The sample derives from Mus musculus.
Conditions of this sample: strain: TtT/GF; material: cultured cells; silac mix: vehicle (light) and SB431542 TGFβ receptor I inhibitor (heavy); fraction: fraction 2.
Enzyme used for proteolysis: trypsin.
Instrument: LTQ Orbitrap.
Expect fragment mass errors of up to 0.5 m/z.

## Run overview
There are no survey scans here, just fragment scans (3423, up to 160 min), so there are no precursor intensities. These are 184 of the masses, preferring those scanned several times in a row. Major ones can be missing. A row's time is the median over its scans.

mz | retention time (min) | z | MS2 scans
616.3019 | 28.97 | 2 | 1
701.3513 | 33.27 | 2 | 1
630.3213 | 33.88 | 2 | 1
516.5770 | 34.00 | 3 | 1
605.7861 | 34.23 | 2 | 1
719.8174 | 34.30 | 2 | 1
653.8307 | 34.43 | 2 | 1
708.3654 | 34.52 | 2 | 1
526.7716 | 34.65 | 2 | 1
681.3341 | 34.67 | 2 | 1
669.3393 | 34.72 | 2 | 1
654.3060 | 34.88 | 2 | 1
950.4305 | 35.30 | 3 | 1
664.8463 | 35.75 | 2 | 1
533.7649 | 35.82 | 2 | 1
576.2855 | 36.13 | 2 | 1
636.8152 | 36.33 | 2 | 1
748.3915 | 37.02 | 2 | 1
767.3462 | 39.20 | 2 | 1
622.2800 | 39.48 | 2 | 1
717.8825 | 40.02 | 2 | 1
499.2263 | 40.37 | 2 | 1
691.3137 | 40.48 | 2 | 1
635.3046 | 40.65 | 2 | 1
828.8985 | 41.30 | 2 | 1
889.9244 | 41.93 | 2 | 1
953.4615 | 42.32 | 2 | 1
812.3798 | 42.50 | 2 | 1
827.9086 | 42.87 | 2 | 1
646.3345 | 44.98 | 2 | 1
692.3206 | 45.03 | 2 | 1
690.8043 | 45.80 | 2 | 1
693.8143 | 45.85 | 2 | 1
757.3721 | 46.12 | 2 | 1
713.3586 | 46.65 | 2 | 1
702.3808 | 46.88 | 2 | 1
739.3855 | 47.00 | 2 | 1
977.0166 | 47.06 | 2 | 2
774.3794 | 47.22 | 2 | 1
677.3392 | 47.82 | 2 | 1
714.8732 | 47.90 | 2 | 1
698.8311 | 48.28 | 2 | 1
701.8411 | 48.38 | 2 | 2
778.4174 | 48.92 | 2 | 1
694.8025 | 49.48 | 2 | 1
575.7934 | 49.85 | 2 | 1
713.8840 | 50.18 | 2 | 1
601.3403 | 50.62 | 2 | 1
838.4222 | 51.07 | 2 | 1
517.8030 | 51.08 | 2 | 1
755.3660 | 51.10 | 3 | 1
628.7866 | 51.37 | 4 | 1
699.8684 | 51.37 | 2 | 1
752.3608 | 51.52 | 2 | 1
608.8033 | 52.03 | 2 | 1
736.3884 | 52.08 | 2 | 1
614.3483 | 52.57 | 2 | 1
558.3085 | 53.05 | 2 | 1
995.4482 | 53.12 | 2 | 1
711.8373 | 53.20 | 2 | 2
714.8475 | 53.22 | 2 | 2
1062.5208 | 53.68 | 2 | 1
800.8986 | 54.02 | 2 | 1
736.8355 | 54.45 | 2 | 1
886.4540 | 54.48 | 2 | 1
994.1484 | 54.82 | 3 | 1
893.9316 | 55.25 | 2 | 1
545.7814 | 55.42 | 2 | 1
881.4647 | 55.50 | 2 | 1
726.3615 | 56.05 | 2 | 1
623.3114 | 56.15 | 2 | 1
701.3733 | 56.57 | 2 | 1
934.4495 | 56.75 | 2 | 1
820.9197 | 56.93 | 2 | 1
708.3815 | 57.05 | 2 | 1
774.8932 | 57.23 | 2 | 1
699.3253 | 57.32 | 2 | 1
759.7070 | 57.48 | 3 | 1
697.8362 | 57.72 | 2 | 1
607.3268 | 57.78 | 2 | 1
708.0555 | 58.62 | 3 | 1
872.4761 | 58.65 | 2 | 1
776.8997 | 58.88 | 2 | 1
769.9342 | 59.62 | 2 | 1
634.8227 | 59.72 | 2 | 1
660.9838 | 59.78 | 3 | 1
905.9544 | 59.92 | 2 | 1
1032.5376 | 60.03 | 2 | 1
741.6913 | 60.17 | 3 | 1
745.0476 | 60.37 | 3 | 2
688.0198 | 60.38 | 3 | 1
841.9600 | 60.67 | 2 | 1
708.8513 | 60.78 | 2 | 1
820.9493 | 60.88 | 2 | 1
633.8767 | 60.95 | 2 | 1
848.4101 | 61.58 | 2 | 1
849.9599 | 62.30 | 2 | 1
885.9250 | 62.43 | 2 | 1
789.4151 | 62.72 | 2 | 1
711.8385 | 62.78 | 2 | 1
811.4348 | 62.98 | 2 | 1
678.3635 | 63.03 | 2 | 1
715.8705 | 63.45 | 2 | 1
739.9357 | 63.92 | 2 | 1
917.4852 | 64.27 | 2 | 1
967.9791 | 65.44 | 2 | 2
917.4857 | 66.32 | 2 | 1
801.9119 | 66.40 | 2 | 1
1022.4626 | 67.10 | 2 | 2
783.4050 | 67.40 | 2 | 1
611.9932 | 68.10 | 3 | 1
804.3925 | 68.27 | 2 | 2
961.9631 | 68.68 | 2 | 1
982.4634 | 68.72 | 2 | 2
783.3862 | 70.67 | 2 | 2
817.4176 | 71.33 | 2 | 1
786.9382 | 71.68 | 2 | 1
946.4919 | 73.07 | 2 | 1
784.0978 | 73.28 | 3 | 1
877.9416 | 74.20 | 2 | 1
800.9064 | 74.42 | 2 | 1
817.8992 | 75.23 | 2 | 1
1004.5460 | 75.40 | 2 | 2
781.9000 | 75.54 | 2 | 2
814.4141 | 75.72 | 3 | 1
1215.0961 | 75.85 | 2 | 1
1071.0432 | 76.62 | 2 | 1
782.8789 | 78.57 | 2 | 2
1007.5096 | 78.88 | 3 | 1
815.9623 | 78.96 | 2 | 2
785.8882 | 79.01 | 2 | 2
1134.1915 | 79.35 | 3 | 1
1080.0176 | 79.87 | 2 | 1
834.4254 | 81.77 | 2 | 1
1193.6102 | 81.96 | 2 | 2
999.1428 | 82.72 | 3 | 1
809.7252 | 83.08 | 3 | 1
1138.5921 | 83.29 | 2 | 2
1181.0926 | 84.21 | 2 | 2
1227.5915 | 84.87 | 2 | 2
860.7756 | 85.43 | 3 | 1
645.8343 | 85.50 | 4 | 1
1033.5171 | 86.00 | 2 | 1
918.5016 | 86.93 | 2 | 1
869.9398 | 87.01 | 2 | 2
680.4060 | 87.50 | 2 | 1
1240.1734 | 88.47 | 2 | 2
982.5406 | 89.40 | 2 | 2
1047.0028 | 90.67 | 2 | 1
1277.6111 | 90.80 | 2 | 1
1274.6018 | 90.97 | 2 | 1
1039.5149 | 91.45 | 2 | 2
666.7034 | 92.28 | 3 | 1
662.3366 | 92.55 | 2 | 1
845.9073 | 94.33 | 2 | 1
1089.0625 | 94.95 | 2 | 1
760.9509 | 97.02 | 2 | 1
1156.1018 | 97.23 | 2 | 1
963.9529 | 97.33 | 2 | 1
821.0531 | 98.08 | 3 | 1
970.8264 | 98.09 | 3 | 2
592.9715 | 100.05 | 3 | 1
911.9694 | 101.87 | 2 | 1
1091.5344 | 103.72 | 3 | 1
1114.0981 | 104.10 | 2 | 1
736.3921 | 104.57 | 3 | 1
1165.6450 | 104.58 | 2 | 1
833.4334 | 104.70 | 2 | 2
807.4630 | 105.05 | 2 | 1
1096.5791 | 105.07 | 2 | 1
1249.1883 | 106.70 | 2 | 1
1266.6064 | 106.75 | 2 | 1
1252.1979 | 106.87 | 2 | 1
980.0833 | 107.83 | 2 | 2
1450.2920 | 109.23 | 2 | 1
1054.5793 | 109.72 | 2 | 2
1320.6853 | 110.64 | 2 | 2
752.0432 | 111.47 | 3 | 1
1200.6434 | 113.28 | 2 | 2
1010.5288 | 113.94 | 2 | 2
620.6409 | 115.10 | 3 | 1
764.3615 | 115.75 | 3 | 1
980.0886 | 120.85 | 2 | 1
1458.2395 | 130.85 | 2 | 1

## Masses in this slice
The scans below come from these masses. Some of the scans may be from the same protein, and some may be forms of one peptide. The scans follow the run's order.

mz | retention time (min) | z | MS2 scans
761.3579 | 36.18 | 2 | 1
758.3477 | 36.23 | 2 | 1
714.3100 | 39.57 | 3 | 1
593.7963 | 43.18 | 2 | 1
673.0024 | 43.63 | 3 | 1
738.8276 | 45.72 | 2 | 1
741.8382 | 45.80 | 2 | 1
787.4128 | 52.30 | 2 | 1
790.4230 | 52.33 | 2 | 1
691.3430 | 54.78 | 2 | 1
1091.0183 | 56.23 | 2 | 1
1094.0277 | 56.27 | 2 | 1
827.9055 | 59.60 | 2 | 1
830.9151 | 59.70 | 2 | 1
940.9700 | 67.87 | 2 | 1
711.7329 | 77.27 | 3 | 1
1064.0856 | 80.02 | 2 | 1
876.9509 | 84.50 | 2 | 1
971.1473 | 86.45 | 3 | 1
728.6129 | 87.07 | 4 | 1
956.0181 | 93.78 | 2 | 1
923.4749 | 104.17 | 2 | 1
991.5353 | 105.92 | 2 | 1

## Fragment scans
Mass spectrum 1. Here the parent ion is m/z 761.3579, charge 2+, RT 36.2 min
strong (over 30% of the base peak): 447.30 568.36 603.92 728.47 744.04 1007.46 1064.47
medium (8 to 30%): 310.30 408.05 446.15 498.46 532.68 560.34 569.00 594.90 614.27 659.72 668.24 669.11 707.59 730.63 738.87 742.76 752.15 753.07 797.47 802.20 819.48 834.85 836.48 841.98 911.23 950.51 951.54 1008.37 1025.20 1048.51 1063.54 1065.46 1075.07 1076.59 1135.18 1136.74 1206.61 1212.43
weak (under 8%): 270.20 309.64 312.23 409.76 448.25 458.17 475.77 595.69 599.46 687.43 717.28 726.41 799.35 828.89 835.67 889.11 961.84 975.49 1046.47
Hits:
1. GEEAAGGDQFIHER(+6) (confident)
From: 5-hydroxymethyl-dUMP N-hydrolase (Dnph1, Q80VJ3)
Labelled peaks: 1064.47 (y9), 447.30 (y3), 568.36 (y10++), 1007.46 (y8), 603.92 (y11++), 950.51 (y7), 668.24 (y12++), 560.34 (y4), 1065.46 (y9 13C), 951.54 (y7 13C), 752.15 (precursor-H2O++), 532.68 (y9++), 1008.37 (y8 13C), 310.30 (y2), 1212.43 (b12), 707.59 (y5), 1206.61 (y11), 687.43 (b8), 448.25 (y3 13C), 475.77 (y7++), 1046.47 (y9-H2O), 458.17 (b5)

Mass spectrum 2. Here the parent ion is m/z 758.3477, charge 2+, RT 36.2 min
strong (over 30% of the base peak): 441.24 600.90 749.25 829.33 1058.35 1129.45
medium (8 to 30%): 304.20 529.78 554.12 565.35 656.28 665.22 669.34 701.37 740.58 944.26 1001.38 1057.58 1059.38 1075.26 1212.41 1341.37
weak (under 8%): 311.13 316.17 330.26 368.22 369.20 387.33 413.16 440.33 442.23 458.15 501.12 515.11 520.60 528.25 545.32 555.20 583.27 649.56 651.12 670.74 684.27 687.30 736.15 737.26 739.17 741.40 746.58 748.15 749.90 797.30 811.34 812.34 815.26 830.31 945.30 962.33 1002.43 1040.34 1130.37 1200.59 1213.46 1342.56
Relative to scan 1, this peptide measures about 6.02 Da lighter. The peaks in common include scan 1's b5, b8 and b12. Shifted by that mass: that scan's y2 to 304.20, y3 to 441.24, y5 to 701.37, y8 to 1001.38, y9 to 1058.35.
Hits:
1. GEEAAGGDQFIHER (confident)
From: 5-hydroxymethyl-dUMP N-hydrolase (Dnph1, Q80VJ3)
Labelled peaks: 1058.35 (y9), 441.24 (y3), 829.33 (y6), 1129.45 (y10), 600.90 (y11++), 749.25 (precursor-H2O++), 1001.38 (y8), 656.28 (y12-H2O++), 554.12 (y4 or b7-H2O), 1212.41 (b12), 565.35 (y10++), 665.22 (y12++), 701.37 (y5), 944.26 (y7 or b10-H2O), 529.78 (y9++), 1075.26 (b11), 1341.37 (b13), 1059.38 (y9 13C), 304.20 (y2), 669.34 (b8-H2O), 458.15 (b5), 687.30 (b8), 501.12 (y8++), 1130.37 (y10 13C), 830.31 (y6 13C), 812.34 (y6-NH3), 962.33 (b10), 1200.59 (y11), 316.17 (b3), 515.11 (b6), 811.34 (y6-H2O), 815.26 (b9), 442.23 (y3 13C), 1040.34 (y9-H2O), 1342.56 (b13 13C), 1002.43 (y8 13C), 1213.46 (b12 13C), 369.20 (b4-H2O), 797.30 (b9-H2O), 684.27 (y5-NH3)

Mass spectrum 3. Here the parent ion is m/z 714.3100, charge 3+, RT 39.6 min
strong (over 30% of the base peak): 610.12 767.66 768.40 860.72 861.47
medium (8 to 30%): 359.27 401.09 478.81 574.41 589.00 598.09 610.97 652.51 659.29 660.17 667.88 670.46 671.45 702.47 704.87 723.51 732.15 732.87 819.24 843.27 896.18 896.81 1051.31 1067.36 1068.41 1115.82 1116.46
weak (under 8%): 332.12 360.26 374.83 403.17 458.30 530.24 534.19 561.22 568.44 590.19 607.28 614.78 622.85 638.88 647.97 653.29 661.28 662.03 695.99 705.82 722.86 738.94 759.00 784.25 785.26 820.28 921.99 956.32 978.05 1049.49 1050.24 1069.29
Hits:
1. EGYAWAEDK(+6)EHC(cam)EEYGR(+6) (confident)
From: RNA-splicing ligase RtcB homolog (Rtcb, Q99LF4)
Labelled peaks: 767.66 (y12++), 860.72 (y13++), 610.12 (y9++), 667.88 (y10++), 652.51 (y15+++), 1068.41 (y8-NH3), 819.24 (y6), 574.41 (y13+++), 732.15 (y11++), 671.45 (y16+++), 723.51 (y11-H2O++), 598.09 (y14+++), 660.17 (b6-H2O), 401.09 (y3), 478.81 (y7++), 896.81 (y14++), 659.29 (y5), 403.17 (b4-H2O), 978.05 (y15++), 332.12 (b3-H2O), 530.24 (y4), 956.32 (y7), 662.03 (b11++), 1069.29 (y8-NH3 13C), 607.28 (b5), 820.28 (y6 13C), 661.28 (b6-H2O 13C)

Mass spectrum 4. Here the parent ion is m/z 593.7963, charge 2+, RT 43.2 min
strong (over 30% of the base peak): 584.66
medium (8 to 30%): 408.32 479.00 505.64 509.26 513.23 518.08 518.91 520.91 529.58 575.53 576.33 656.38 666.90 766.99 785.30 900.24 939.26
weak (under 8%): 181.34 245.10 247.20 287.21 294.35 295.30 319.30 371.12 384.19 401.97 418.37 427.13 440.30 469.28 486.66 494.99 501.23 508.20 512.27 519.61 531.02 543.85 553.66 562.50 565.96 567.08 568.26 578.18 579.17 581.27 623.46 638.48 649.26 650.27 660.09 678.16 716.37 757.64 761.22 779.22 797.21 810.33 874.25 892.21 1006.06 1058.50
Hits:
1. GAGTDEFTLNR(+6) (confident)
From: Annexin A3 (Anxa3, O35639)
Labelled peaks: 584.66 (precursor-H2O++), 656.38 (y5), 509.26 (y4), 900.24 (y7), 785.30 (y6), 408.32 (y3), 529.58 (y9++), 520.91 (y9-H2O++), 513.23 (b6-H2O), 761.22 (b8-H2O), 650.27 (a7), 295.30 (y2), 531.02 (b6), 678.16 (b7), 401.97 (b5), 287.21 (b4), 1058.50 (y9), 779.22 (b8)

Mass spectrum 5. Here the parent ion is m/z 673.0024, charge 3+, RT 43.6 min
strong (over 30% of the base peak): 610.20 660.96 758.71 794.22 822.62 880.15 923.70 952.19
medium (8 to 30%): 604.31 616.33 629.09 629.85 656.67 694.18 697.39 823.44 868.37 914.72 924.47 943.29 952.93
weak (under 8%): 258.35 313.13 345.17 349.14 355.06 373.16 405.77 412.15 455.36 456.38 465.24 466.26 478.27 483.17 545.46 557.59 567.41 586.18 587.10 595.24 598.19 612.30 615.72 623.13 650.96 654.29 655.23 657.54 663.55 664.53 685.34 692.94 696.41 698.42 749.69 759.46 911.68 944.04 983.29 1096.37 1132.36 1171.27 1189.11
Hits:
1. LGSDGAEESMETLPK(+6)PSEK(+6) (confident)
From: Nucleolar RNA helicase 2 (Ddx21, Q9JIK5)
Labelled peaks: 822.62 (y15++), 923.70 (y17++), 952.19 (y18++), 660.96 (b13++), 758.71 (y13++), 880.15 (y16++), 794.22 (y14++), 694.18 (y12++), 697.39 (y6), 604.31 (b12++), 943.29 (y18-H2O++), 629.85 (y11++), 868.37 (b17++), 616.33 (y17+++), 373.16 (b4), 466.26 (y4), 456.38 (y8++), 483.17 (b6-H2O), 355.06 (b4-H2O), 612.30 (b7-H2O), 412.15 (b5-H2O), 911.68 (y8), 698.42 (y6 13C)

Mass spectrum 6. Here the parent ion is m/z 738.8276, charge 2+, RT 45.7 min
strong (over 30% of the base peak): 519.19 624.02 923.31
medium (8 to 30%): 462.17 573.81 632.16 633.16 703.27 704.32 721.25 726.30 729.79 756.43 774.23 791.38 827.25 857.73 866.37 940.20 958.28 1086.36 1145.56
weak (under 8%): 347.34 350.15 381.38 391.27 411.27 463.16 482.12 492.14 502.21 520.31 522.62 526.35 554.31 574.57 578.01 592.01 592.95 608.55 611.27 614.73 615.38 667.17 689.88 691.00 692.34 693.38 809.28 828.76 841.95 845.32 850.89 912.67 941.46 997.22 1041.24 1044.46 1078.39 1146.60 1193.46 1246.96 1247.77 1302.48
Hits:
1. TEC(cam)YGYALGDATR (confident)
From: Serine/threonine-protein phosphatase 5 (Ppp5c, Q60676)
Labelled peaks: 624.02 (y11++), 519.19 (y5), 923.31 (y9), 703.27 (y7), 958.28 (b8), 632.16 (y6), 729.79 (precursor-H2O++), 940.20 (b8-H2O), 462.17 (y4), 866.37 (y8), 633.16 (y6 13C), 704.32 (y7 13C), 1086.36 (y10), 774.23 (b6), 827.25 (b7-H2O), 520.31 (y5 13C), 845.32 (b7), 1302.48 (b12), 997.22 (b9-H2O), 502.21 (y5-NH3), 463.16 (y4 13C)

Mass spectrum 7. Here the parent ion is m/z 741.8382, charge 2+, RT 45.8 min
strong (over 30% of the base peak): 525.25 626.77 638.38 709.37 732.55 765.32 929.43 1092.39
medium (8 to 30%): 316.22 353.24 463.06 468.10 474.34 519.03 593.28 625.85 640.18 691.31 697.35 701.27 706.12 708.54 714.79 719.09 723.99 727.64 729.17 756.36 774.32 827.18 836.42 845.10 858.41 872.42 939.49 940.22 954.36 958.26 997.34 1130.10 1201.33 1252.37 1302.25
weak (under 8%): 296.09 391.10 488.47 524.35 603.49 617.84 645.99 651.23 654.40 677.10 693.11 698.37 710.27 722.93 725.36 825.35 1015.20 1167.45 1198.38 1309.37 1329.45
Compared with scan 6, the neutral mass is about 6.02 Da heavier. Shared peaks include scan 6's b6, b7, b8 and b12. Moved by the same mass: scan 6's y4 to 468.10, y5 to 525.25, y6 to 638.38, y7 to 709.37, y8 to 872.42.
Hits:
1. TEC(cam)YGYALGDATR(+6) (confident)
From: Serine/threonine-protein phosphatase 5 (Ppp5c, Q60676)
Labelled peaks: 626.77 (y11++), 525.25 (y5), 929.43 (y9), 638.38 (y6), 709.37 (y7), 732.55 (precursor-H2O++), 1092.39 (y10), 958.26 (b8), 845.10 (b7), 1252.37 (y11), 940.22 (b8-H2O), 872.42 (y8), 827.18 (b7-H2O), 468.10 (y4), 774.32 (b6), 997.34 (b9-H2O), 1201.33 (b11), 353.24 (y3), 1302.25 (b12), 593.28 (b5-H2O), 691.31 (y12++ or y7-H2O), 1015.20 (b9), 710.27 (y7 13C), 391.10 (b3), 617.84 (y11-H2O++)

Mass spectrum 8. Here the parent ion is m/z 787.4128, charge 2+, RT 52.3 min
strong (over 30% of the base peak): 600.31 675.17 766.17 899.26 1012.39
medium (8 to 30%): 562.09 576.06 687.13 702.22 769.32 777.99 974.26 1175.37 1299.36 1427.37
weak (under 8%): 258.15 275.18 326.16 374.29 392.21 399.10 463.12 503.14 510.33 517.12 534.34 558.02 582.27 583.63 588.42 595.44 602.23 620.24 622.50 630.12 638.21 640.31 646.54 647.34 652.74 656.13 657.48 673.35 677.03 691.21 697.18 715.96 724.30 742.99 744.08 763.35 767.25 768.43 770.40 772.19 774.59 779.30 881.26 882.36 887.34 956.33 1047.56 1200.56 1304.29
Hits:
1. VAVEYLDPSPEVQK (confident)
From: Mitotic checkpoint protein BUB3 (Bub3, Q9WVA3)
Labelled peaks: 899.26 (y8), 600.31 (y5), 675.17 (b6), 1012.39 (y9), 1175.37 (y10), 777.99 (precursor-H2O++), 1299.36 (b12), 974.26 (b9), 562.09 (b5), 1427.37 (b13), 687.13 (y6), 702.22 (y12++), 652.74 (y11++), 399.10 (b4), 881.26 (y8-H2O), 503.14 (y4), 956.33 (b9-H2O), 772.19 (b7-H2O), 887.34 (b8), 882.36 (y8-H2O 13C)

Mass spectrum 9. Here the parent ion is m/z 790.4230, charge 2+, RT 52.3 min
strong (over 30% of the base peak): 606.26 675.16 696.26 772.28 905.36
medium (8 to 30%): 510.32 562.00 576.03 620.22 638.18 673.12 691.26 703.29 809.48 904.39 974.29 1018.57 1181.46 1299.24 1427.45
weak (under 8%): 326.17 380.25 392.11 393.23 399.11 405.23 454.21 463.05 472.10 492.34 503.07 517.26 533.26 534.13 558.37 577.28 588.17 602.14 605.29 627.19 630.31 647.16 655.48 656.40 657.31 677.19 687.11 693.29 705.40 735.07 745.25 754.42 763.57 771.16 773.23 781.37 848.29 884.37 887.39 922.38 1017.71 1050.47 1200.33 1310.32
Relative to scan 8, the neutral mass is about 6.02 Da heavier. The peaks in common include that scan's b4, b5, b6, b9, b12 and b13. Moved by the same mass: that scan's y5 to 606.26, y6 to 693.29, y8 to 905.36, y9 to 1018.57, y10 to 1181.46.
Hits:
1. VAVEYLDPSPEVQK(+6) (confident)
From: Mitotic checkpoint protein BUB3 (Bub3, Q9WVA3)
Labelled peaks: 696.26 (y12-H2O++), 905.36 (y8), 772.28 (b7-H2O), 606.26 (y5), 675.16 (b6), 1018.57 (y9), 1181.46 (y10), 974.29 (b9), 562.00 (b5), 1299.24 (b12), 1427.45 (b13), 380.25 (y3), 1200.33 (b11), 693.29 (y6), 781.37 (precursor-H2O++), 588.17 (y5-H2O), 647.16 (a6), 399.11 (b4)

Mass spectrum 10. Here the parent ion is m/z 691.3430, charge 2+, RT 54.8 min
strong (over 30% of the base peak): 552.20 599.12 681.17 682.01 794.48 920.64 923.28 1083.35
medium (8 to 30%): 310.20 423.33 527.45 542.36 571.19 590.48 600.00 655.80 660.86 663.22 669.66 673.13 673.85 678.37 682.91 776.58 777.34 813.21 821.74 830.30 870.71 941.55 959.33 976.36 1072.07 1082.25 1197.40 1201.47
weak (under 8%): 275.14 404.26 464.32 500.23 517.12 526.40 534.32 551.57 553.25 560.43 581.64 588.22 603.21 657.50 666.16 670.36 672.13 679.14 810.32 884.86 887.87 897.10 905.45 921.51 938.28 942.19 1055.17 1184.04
Hits:
1. ALNC(cam)EIEELER(+6) (confident)
From: Structural maintenance of chromosomes protein 2 (Smc2, Q8CG48)
Labelled peaks: 599.12 (y9++), 681.17 (y5), 794.48 (y6), 1083.35 (y8), 923.28 (y7), 682.01 (y5 13C), 552.20 (y4), 423.33 (y3), 1197.40 (y9), 310.20 (y2), 1201.47 (b10), 655.80 (y10++), 663.22 (y5-H2O), 571.19 (b5-NH3), 959.33 (b8), 830.30 (b7), 542.36 (y8++), 813.21 (b7-NH3), 588.22 (b5), 905.45 (y7-H2O), 942.19 (b8-NH3), 534.32 (y4-H2O), 553.25 (y4 13C)

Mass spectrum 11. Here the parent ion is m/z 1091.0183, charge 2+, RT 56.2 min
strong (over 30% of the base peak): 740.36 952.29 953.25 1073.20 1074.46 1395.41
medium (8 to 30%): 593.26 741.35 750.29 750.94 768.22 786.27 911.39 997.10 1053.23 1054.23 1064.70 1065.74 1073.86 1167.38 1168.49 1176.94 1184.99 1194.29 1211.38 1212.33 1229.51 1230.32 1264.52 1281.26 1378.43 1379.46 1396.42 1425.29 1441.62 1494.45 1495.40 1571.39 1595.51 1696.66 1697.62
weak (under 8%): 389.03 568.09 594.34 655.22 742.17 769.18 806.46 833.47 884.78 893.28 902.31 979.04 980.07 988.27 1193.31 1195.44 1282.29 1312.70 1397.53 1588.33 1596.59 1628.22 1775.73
Hits:
1. IGGDAATTVNNNTPDFGFGGQK (confident)
From: Far upstream element-binding protein 2 (Khsrp, Q3U0V1)
Labelled peaks: 952.29 (y9), 1395.41 (y13), 740.36 (y7), 953.25 (y9 13C), 1396.42 (y13 13C), 1595.51 (y15), 1167.38 (y11), 741.35 (y7 13C), 1281.26 (y12), 593.26 (y6), 768.22 (b9-H2O), 1229.51 (b13), 1378.43 (y13-NH3), 1053.23 (y10), 1697.62 (y16 13C), 1696.66 (y16), 786.27 (b9), 1441.62 (b15), 1054.23 (y10 13C), 1212.33 (b13-NH3), 1230.32 (b13 13C), 1494.45 (y14), 1379.46 (y13-NH3 13C), 1168.49 (y11 13C), 1211.38 (b13-H2O), 1264.52 (y12-NH3), 594.34 (y6 13C), 1596.59 (y15 13C), 769.18 (b9-H2O 13C), 1588.33 (b16), 1775.73 (b18-NH3), 568.09 (b7-H2O), 389.03 (y4), 1282.29 (y12 13C)

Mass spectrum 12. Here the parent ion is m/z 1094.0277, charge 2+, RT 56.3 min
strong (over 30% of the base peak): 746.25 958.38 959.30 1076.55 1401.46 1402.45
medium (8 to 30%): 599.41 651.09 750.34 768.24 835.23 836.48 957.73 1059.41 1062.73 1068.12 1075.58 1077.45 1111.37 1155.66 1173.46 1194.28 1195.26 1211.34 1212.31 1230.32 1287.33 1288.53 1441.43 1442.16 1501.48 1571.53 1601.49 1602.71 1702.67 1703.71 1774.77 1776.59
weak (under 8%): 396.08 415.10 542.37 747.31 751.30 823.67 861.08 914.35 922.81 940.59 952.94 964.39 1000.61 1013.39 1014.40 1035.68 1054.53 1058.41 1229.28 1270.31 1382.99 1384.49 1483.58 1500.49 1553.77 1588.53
Against scan 11, the neutral mass is about 6.02 Da heavier. Shared peaks include scan 11's b15 and b16. Shifted by that mass: that scan's y6 to 599.41, y7 to 746.25, y9 to 958.38, y10 to 1059.41, y11 to 1173.46.
Hits:
1. IGGDAATTVNNNTPDFGFGGQK(+6) (confident)
From: Far upstream element-binding protein 2 (Khsrp, Q3U0V1)
Labelled peaks: 958.38 (y9), 959.30 (y9 13C), 1402.45 (y13 13C), 1401.46 (y13), 746.25 (y7), 599.41 (y6), 1059.41 (y10), 1173.46 (y11), 1702.67 (y16), 768.24 (b9-H2O), 1703.71 (y16 13C), 1571.53 (b16-NH3), 1111.37 (b12-NH3), 1441.43 (b15), 1774.77 (b18-H2O), 542.37 (y5), 747.31 (y7 13C), 922.81 (y18++), 1384.49 (y13-NH3), 1014.40 (b11), 1500.49 (y14), 1588.53 (b16), 396.08 (b5-H2O), 1483.58 (y14-NH3)

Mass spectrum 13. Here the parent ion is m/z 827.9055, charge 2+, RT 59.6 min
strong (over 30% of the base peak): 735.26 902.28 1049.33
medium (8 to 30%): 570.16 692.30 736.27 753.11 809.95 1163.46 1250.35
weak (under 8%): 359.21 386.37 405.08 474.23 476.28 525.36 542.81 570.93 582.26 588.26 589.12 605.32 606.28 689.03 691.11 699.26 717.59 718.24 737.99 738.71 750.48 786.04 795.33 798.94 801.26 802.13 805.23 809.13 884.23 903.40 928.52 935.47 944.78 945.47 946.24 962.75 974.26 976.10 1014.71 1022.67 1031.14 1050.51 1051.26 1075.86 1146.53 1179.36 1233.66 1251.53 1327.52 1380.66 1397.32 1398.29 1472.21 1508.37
Hits:
1. EGAFSNFPISEETVK (confident)
From: Nucleolar RNA helicase 2 (Ddx21, Q9JIK5)
Labelled peaks: 902.28 (y8), 1049.33 (y9), 735.26 (y13++ or b7-H2O), 1250.35 (y11), 692.30 (y6), 1163.46 (y10), 753.11 (b7), 699.26 (y12++), 903.40 (y8 13C), 605.32 (y5), 476.28 (y4), 525.36 (y9++), 805.23 (y7), 945.47 (b9-H2O), 884.23 (y8-H2O), 1179.36 (b11), 582.26 (y10++), 1251.53 (y11 13C)

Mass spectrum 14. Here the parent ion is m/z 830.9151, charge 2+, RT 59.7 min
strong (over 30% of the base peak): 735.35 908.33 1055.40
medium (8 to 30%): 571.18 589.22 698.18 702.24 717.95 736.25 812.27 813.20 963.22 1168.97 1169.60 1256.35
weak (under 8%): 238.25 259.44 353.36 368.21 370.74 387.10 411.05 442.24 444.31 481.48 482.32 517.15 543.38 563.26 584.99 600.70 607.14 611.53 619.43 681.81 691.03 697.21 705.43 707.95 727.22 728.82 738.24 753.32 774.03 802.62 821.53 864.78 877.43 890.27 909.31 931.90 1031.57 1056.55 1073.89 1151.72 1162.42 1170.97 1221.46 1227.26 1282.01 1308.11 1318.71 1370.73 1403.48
Compared with scan 13, this peptide measures about 6.02 Da heavier. Recurring here: that scan's b7. Shifted by that mass: scan 13's y4 to 482.32, y6 to 698.18, y8 to 908.33, y9 to 1055.40, y10 to 1169.60.
Hits:
1. EGAFSNFPISEETVK(+6) (confident)
From: Nucleolar RNA helicase 2 (Ddx21, Q9JIK5)
Labelled peaks: 908.33 (y8), 1055.40 (y9), 698.18 (y6), 702.24 (y12++), 1256.35 (y11), 1169.60 (y10), 589.22 (b6-NH3), 963.22 (b9), 482.32 (y4), 1403.48 (y12), 1056.55 (y9 13C), 909.31 (y8 13C), 1162.42 (b11-NH3), 387.10 (b4-H2O), 753.32 (b7), 890.27 (y8-H2O)

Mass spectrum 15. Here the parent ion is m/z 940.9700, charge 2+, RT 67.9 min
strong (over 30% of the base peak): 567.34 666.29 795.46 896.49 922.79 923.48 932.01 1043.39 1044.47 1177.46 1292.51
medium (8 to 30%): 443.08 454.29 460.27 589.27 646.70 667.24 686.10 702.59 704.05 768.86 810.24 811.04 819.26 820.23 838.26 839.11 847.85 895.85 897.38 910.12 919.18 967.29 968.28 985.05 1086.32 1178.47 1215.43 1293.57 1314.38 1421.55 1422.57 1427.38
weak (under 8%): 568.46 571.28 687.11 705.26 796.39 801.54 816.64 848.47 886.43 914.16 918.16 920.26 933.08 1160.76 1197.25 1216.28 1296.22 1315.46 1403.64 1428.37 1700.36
Hits:
1. WGTDEDK(+6)FTEVLC(cam)LR(+6) (confident)
From: Annexin A3 (Anxa3, O35639)
Labelled peaks: 1043.39 (y8), 896.49 (y7), 1177.46 (y9), 932.01 (precursor-H2O++), 666.29 (y5), 1292.51 (y10), 1044.47 (y8 13C), 567.34 (y4), 795.46 (y6), 704.05 (b6), 819.26 (y13++), 1178.47 (y9 13C), 1421.55 (y11), 847.85 (y14++), 454.29 (y3), 897.38 (y7 13C), 967.29 (b8-H2O), 1314.38 (b11), 1215.43 (b10), 768.86 (y12++), 838.26 (b7), 810.24 (a7 or y13-H2O++), 1293.57 (y10 13C), 686.10 (b6-H2O), 1427.38 (b12), 1422.57 (y11 13C), 1086.32 (b9), 667.24 (y5 13C), 589.27 (b5 or y9++), 646.70 (y10++), 460.27 (b4), 1428.37 (b12 13C), 1403.64 (y11-H2O), 1197.25 (b10-H2O), 1315.46 (b11 13C), 796.39 (y6 13C), 1216.28 (b10 13C), 571.28 (b5-H2O), 687.11 (b6-H2O 13C), 568.46 (y4 13C)

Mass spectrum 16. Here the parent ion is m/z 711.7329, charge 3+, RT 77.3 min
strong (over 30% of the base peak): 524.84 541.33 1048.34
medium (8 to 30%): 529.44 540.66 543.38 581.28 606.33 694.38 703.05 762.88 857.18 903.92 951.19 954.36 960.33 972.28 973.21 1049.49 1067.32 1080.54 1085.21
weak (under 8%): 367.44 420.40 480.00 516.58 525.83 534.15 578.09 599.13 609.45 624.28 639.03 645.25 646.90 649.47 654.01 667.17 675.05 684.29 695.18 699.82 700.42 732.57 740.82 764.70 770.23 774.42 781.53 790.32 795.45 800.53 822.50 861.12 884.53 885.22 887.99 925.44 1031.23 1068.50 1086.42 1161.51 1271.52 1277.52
Hits:
1. TILSNQTVDIPENVEITLK(+6) (confident)
From: Large ribosomal subunit protein uL6 (Rpl9, P51410)
Labelled peaks: 524.84 (y9++), 1048.34 (y9), 1085.21 (b10), 972.28 (b9), 543.38 (b10++), 1049.49 (y9 13C), 762.88 (b14++), 960.33 (y17++), 581.28 (y10++), 951.19 (y8), 857.18 (b8), 973.21 (b9 13C), 1067.32 (b10-H2O), 903.92 (y16++), 480.00 (y4), 1161.51 (y10), 1068.50 (b10-H2O 13C)

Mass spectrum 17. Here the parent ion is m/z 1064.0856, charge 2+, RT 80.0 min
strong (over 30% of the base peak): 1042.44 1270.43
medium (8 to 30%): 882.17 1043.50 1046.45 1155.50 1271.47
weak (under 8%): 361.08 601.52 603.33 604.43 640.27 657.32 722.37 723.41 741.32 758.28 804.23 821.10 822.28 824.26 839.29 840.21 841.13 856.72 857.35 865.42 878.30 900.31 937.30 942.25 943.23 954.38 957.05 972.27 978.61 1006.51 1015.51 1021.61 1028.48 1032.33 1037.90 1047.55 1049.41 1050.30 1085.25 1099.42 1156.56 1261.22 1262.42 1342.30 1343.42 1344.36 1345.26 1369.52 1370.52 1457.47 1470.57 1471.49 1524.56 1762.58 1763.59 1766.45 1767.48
Relative to scan 16, this peptide measures about 6.02 Da lighter. Shared peaks include scan 16's b8, b9 and b10. Moved by the same mass, divided by the ion's charge: that scan's y9 to 1042.44, y10 to 1155.50, y17++ to 957.05.
Hits:
1. TILSNQTVDIPENVEITLK (confident)
From: Large ribosomal subunit protein uL6 (Rpl9, P51410)
Labelled peaks: 1042.44 (y9), 1270.43 (y11), 1043.50 (y9 13C), 1271.47 (y11 13C), 1155.50 (y10), 1470.57 (y13), 957.05 (y17++), 972.27 (b9), 1369.52 (y12), 839.29 (b8-H2O), 1085.25 (b10), 857.35 (b8), 900.31 (y16++), 1524.56 (b14), 1471.49 (y13 13C), 1156.56 (y10 13C), 954.38 (b9-H2O), 1370.52 (y12 13C), 361.08 (y3), 758.28 (b7), 856.72 (y15++)

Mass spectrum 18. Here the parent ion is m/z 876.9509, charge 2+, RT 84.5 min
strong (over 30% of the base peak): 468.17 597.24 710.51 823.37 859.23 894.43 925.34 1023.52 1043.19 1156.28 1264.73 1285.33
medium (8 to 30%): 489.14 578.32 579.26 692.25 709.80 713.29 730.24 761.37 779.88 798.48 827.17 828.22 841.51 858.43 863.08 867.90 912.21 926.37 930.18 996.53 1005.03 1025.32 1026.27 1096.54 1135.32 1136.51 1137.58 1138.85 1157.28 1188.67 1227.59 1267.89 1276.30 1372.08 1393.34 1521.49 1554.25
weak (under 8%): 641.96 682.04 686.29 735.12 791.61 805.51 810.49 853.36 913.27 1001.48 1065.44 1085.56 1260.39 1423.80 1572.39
Hits:
1. AC(cam)QEQIEALLESSLR(+6) (confident)
From: G1/S-specific cyclin-D1 (Ccnd1, P25322)
Labelled peaks: 710.51 (y6), 597.24 (y5), 1023.52 (y9), 1285.33 (b11), 1156.28 (b10), 823.37 (y7), 1043.19 (b9), 859.23 (b7), 468.17 (y4), 1264.73 (y11), 894.43 (y8), 713.29 (b6-NH3), 730.24 (b6), 930.18 (b8), 1136.51 (y10), 867.90 (precursor-H2O++), 1025.32 (b9-H2O), 761.37 (y13++), 1521.49 (y13), 912.21 (b8-H2O), 579.26 (y5-H2O), 1137.58 (y10 13C), 841.51 (y14++), 1026.27 (b9-H2O 13C), 692.25 (y6-H2O), 489.14 (b4), 1157.28 (b10 13C), 805.51 (y7-H2O)

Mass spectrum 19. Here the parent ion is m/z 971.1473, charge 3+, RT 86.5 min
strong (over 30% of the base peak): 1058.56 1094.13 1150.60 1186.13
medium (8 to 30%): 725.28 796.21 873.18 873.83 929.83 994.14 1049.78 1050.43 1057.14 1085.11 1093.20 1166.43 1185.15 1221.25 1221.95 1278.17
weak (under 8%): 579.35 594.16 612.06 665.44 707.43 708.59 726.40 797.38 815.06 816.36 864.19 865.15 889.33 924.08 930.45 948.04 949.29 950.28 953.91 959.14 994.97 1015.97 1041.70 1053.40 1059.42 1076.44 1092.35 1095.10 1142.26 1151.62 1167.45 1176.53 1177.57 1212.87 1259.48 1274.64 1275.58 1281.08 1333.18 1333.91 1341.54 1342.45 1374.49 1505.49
Hits:
1. VEQIAAIAQELNELDYYDSHNVNTR(+6) (confident)
From: Alpha-actinin-4 (Actn4, P57780)
Labelled peaks: 1094.13 (y18++), 1150.60 (y19++), 1058.56 (y17++), 1186.13 (y20++), 1049.78 (y17-NH3++ or y17-H2O++), 1221.95 (y21++), 873.18 (y14++), 725.28 (b7), 1278.17 (y22++), 796.21 (b8), 994.14 (y16++), 1166.43 (b11), 1085.11 (y18-H2O++), 929.83 (y15++), 1167.45 (b11 13C), 612.06 (b6), 726.40 (b7 13C), 797.38 (b8 13C), 1053.40 (b10), 594.16 (b6-H2O)

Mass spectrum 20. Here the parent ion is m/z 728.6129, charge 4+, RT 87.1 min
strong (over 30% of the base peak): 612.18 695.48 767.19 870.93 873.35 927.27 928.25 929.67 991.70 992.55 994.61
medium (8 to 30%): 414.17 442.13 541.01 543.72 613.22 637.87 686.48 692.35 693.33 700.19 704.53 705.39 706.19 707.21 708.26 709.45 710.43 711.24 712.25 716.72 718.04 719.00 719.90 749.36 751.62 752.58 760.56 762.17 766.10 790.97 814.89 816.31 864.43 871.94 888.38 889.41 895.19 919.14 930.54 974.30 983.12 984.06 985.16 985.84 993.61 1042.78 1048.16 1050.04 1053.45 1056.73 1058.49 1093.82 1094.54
Same neutral mass as scan 19, in a different charge state. Shared peaks include that scan's b6, b10, y14++, y15++, y16++ and y17++.
Hits:
1. VEQIAAIAQELNELDYYDSHNVNTR(+6) (confident)
From: Alpha-actinin-4 (Actn4, P57780)
Labelled peaks: 873.35 (y14++), 994.61 (y16++), 929.67 (y15++), 612.18 (b6), 695.48 (y11++), 1058.49 (y17++), 705.39 (b13++), 613.22 (b6 13C), 816.31 (y13++ or y7-NH3), 1053.45 (b10), 762.17 (b14++)

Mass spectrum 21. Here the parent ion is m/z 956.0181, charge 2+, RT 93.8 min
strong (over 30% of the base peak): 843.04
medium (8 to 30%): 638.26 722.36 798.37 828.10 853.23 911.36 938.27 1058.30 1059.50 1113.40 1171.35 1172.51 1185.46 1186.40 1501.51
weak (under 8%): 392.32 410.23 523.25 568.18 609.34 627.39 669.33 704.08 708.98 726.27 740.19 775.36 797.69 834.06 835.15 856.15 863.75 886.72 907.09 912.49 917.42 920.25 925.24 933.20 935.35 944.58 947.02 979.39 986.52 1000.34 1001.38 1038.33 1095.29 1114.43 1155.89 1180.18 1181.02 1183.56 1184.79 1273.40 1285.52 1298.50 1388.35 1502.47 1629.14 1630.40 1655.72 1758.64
Hits:
1. ILPESSILFLC(cam)DLQEK(+6) (confident)
From: Isochorismatase domain-containing protein 2A (Isoc2a, P85094)
Labelled peaks: 843.04 (y14++), 1058.30 (y8), 798.37 (y6), 1171.35 (y9), 911.36 (y7), 853.23 (b8), 1113.40 (b10), 1172.51 (y9 13C), 1059.50 (y8 13C), 1501.51 (b13), 722.36 (b7-H2O), 638.26 (y5), 1000.34 (b9), 1502.47 (b13 13C), 740.19 (b7), 1001.38 (b9 13C), 1114.43 (b10 13C), 912.49 (y7 13C), 1388.35 (b12), 1095.29 (b10-H2O), 1273.40 (b11), 1758.64 (b15), 523.25 (y4), 947.02 (precursor-H2O++)

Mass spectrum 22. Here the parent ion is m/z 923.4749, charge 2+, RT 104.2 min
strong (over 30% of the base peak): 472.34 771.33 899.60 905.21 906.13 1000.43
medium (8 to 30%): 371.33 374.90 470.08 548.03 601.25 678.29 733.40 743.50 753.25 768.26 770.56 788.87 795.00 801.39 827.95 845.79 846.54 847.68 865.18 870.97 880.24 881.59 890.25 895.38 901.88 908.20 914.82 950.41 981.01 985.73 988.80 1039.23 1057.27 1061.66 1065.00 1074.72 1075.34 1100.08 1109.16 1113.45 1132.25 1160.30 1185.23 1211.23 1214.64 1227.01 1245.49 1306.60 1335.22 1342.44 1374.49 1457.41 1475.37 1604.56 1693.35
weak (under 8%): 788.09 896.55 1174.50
Hits:
1. DGMSLQTLTQGLETFAK(+6) (confident)
From: Magnesium-dependent phosphatase 1 (Mdp1, Q9D967)
Labelled peaks: 771.33 (y7), 1000.43 (y9), 899.60 (y8), 472.34 (y4), 1113.45 (y10), 1342.44 (y12), 1374.49 (b13), 371.33 (y3), 733.40 (b7), 1214.64 (y11), 1057.27 (b10-H2O), 601.25 (y5), 1604.56 (b15-H2O), 753.25 (y7-H2O), 1075.34 (b10), 1132.25 (b11), 1245.49 (b12)

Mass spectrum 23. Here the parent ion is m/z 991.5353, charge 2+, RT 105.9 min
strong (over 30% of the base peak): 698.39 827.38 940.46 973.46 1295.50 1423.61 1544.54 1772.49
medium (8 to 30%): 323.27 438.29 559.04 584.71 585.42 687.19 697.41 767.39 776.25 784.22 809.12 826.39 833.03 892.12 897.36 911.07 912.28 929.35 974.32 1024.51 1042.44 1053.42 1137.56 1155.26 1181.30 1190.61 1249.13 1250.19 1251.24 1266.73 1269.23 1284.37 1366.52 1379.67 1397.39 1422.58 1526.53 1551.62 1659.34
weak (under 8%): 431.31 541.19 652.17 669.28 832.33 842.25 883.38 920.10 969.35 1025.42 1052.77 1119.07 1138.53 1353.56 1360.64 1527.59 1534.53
Hits:
1. TSEIQGANQLLELFDLGK(+6) (confident)
From: Magnesium-dependent phosphatase 1 (Mdp1, Q9D967)
Labelled peaks: 1423.61 (y13), 1295.50 (y11), 827.38 (y7), 698.39 (y6), 1544.54 (b14), 940.46 (y8), 1772.49 (b16), 1551.62 (y14), 1053.42 (y9), 1155.26 (b11), 438.29 (y4), 1284.37 (b12), 776.25 (y14++), 1366.52 (y12), 1181.30 (y10), 1397.39 (b13), 833.03 (y15++), 559.04 (b5), 929.35 (b9), 1526.53 (b14-H2O), 897.36 (y16++), 784.22 (b8-NH3), 767.39 (y14-H2O++), 809.12 (y7-H2O), 1042.44 (b10), 911.07 (b9-H2O), 687.19 (b7), 669.28 (b7-H2O), 541.19 (b5-H2O), 1534.53 (y14-NH3)

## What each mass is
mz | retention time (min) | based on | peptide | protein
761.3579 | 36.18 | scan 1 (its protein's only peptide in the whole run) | GEEAAGGDQFIHER(+6) | Dnph1 (rests on one peptide)
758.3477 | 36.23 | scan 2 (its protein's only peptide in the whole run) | GEEAAGGDQFIHER | Dnph1 (rests on one peptide)
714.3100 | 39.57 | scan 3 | EGYAWAEDK(+6)EHC(cam)EEYGR(+6) | Rtcb
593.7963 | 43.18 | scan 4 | GAGTDEFTLNR(+6) | Anxa3
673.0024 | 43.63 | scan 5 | LGSDGAEESMETLPK(+6)PSEK(+6) | Ddx21
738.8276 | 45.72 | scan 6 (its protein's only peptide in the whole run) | TEC(cam)YGYALGDATR | Ppp5c (rests on one peptide)
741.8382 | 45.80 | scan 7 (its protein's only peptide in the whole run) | TEC(cam)YGYALGDATR(+6) | Ppp5c (rests on one peptide)
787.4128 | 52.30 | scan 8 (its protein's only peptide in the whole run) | VAVEYLDPSPEVQK | Bub3 (rests on one peptide)
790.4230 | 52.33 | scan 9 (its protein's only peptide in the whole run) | VAVEYLDPSPEVQK(+6) | Bub3 (rests on one peptide)
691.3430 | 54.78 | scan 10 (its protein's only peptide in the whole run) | ALNC(cam)EIEELER(+6) | Smc2 (rests on one peptide)
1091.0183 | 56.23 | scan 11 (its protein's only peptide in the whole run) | IGGDAATTVNNNTPDFGFGGQK | Khsrp (rests on one peptide)
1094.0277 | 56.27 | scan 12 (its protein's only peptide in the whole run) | IGGDAATTVNNNTPDFGFGGQK(+6) | Khsrp (rests on one peptide)
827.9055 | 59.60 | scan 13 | EGAFSNFPISEETVK | Ddx21
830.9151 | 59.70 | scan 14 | EGAFSNFPISEETVK(+6) | Ddx21
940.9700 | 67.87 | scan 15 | WGTDEDK(+6)FTEVLC(cam)LR(+6) | Anxa3
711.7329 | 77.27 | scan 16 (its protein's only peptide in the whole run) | TILSNQTVDIPENVEITLK(+6) | Rpl9 (rests on one peptide)
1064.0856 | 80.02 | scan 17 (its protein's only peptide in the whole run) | TILSNQTVDIPENVEITLK | Rpl9 (rests on one peptide)
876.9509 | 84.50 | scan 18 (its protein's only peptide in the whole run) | AC(cam)QEQIEALLESSLR(+6) | Ccnd1 (rests on one peptide)
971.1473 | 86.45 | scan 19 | VEQIAAIAQELNELDYYDSHNVNTR(+6) | Actn4
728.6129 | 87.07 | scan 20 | VEQIAAIAQELNELDYYDSHNVNTR(+6) | Actn4
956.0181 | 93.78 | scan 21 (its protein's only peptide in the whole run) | ILPESSILFLC(cam)DLQEK(+6) | Isoc2a (rests on one peptide)
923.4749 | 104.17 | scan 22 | DGMSLQTLTQGLETFAK(+6) | Mdp1
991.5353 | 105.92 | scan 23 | TSEIQGANQLLELFDLGK(+6) | Mdp1

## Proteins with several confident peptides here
- Scans 4 and 15: 2 peptides of Annexin A3 (Anxa3, O35639). These scans cover residues 190-204 and 264-274 of its 323 residues.
- Scans 5, 13 and 14: 2 peptides of Nucleolar RNA helicase 2 (Ddx21, Q9JIK5). These scans cover residues 11-29 and 257-271 of its 851 residues.
- Scans 22 and 23: 2 peptides of Magnesium-dependent phosphatase 1 (Mdp1, Q9D967). These scans cover residues 71-88 and 143-159 of its 164 residues.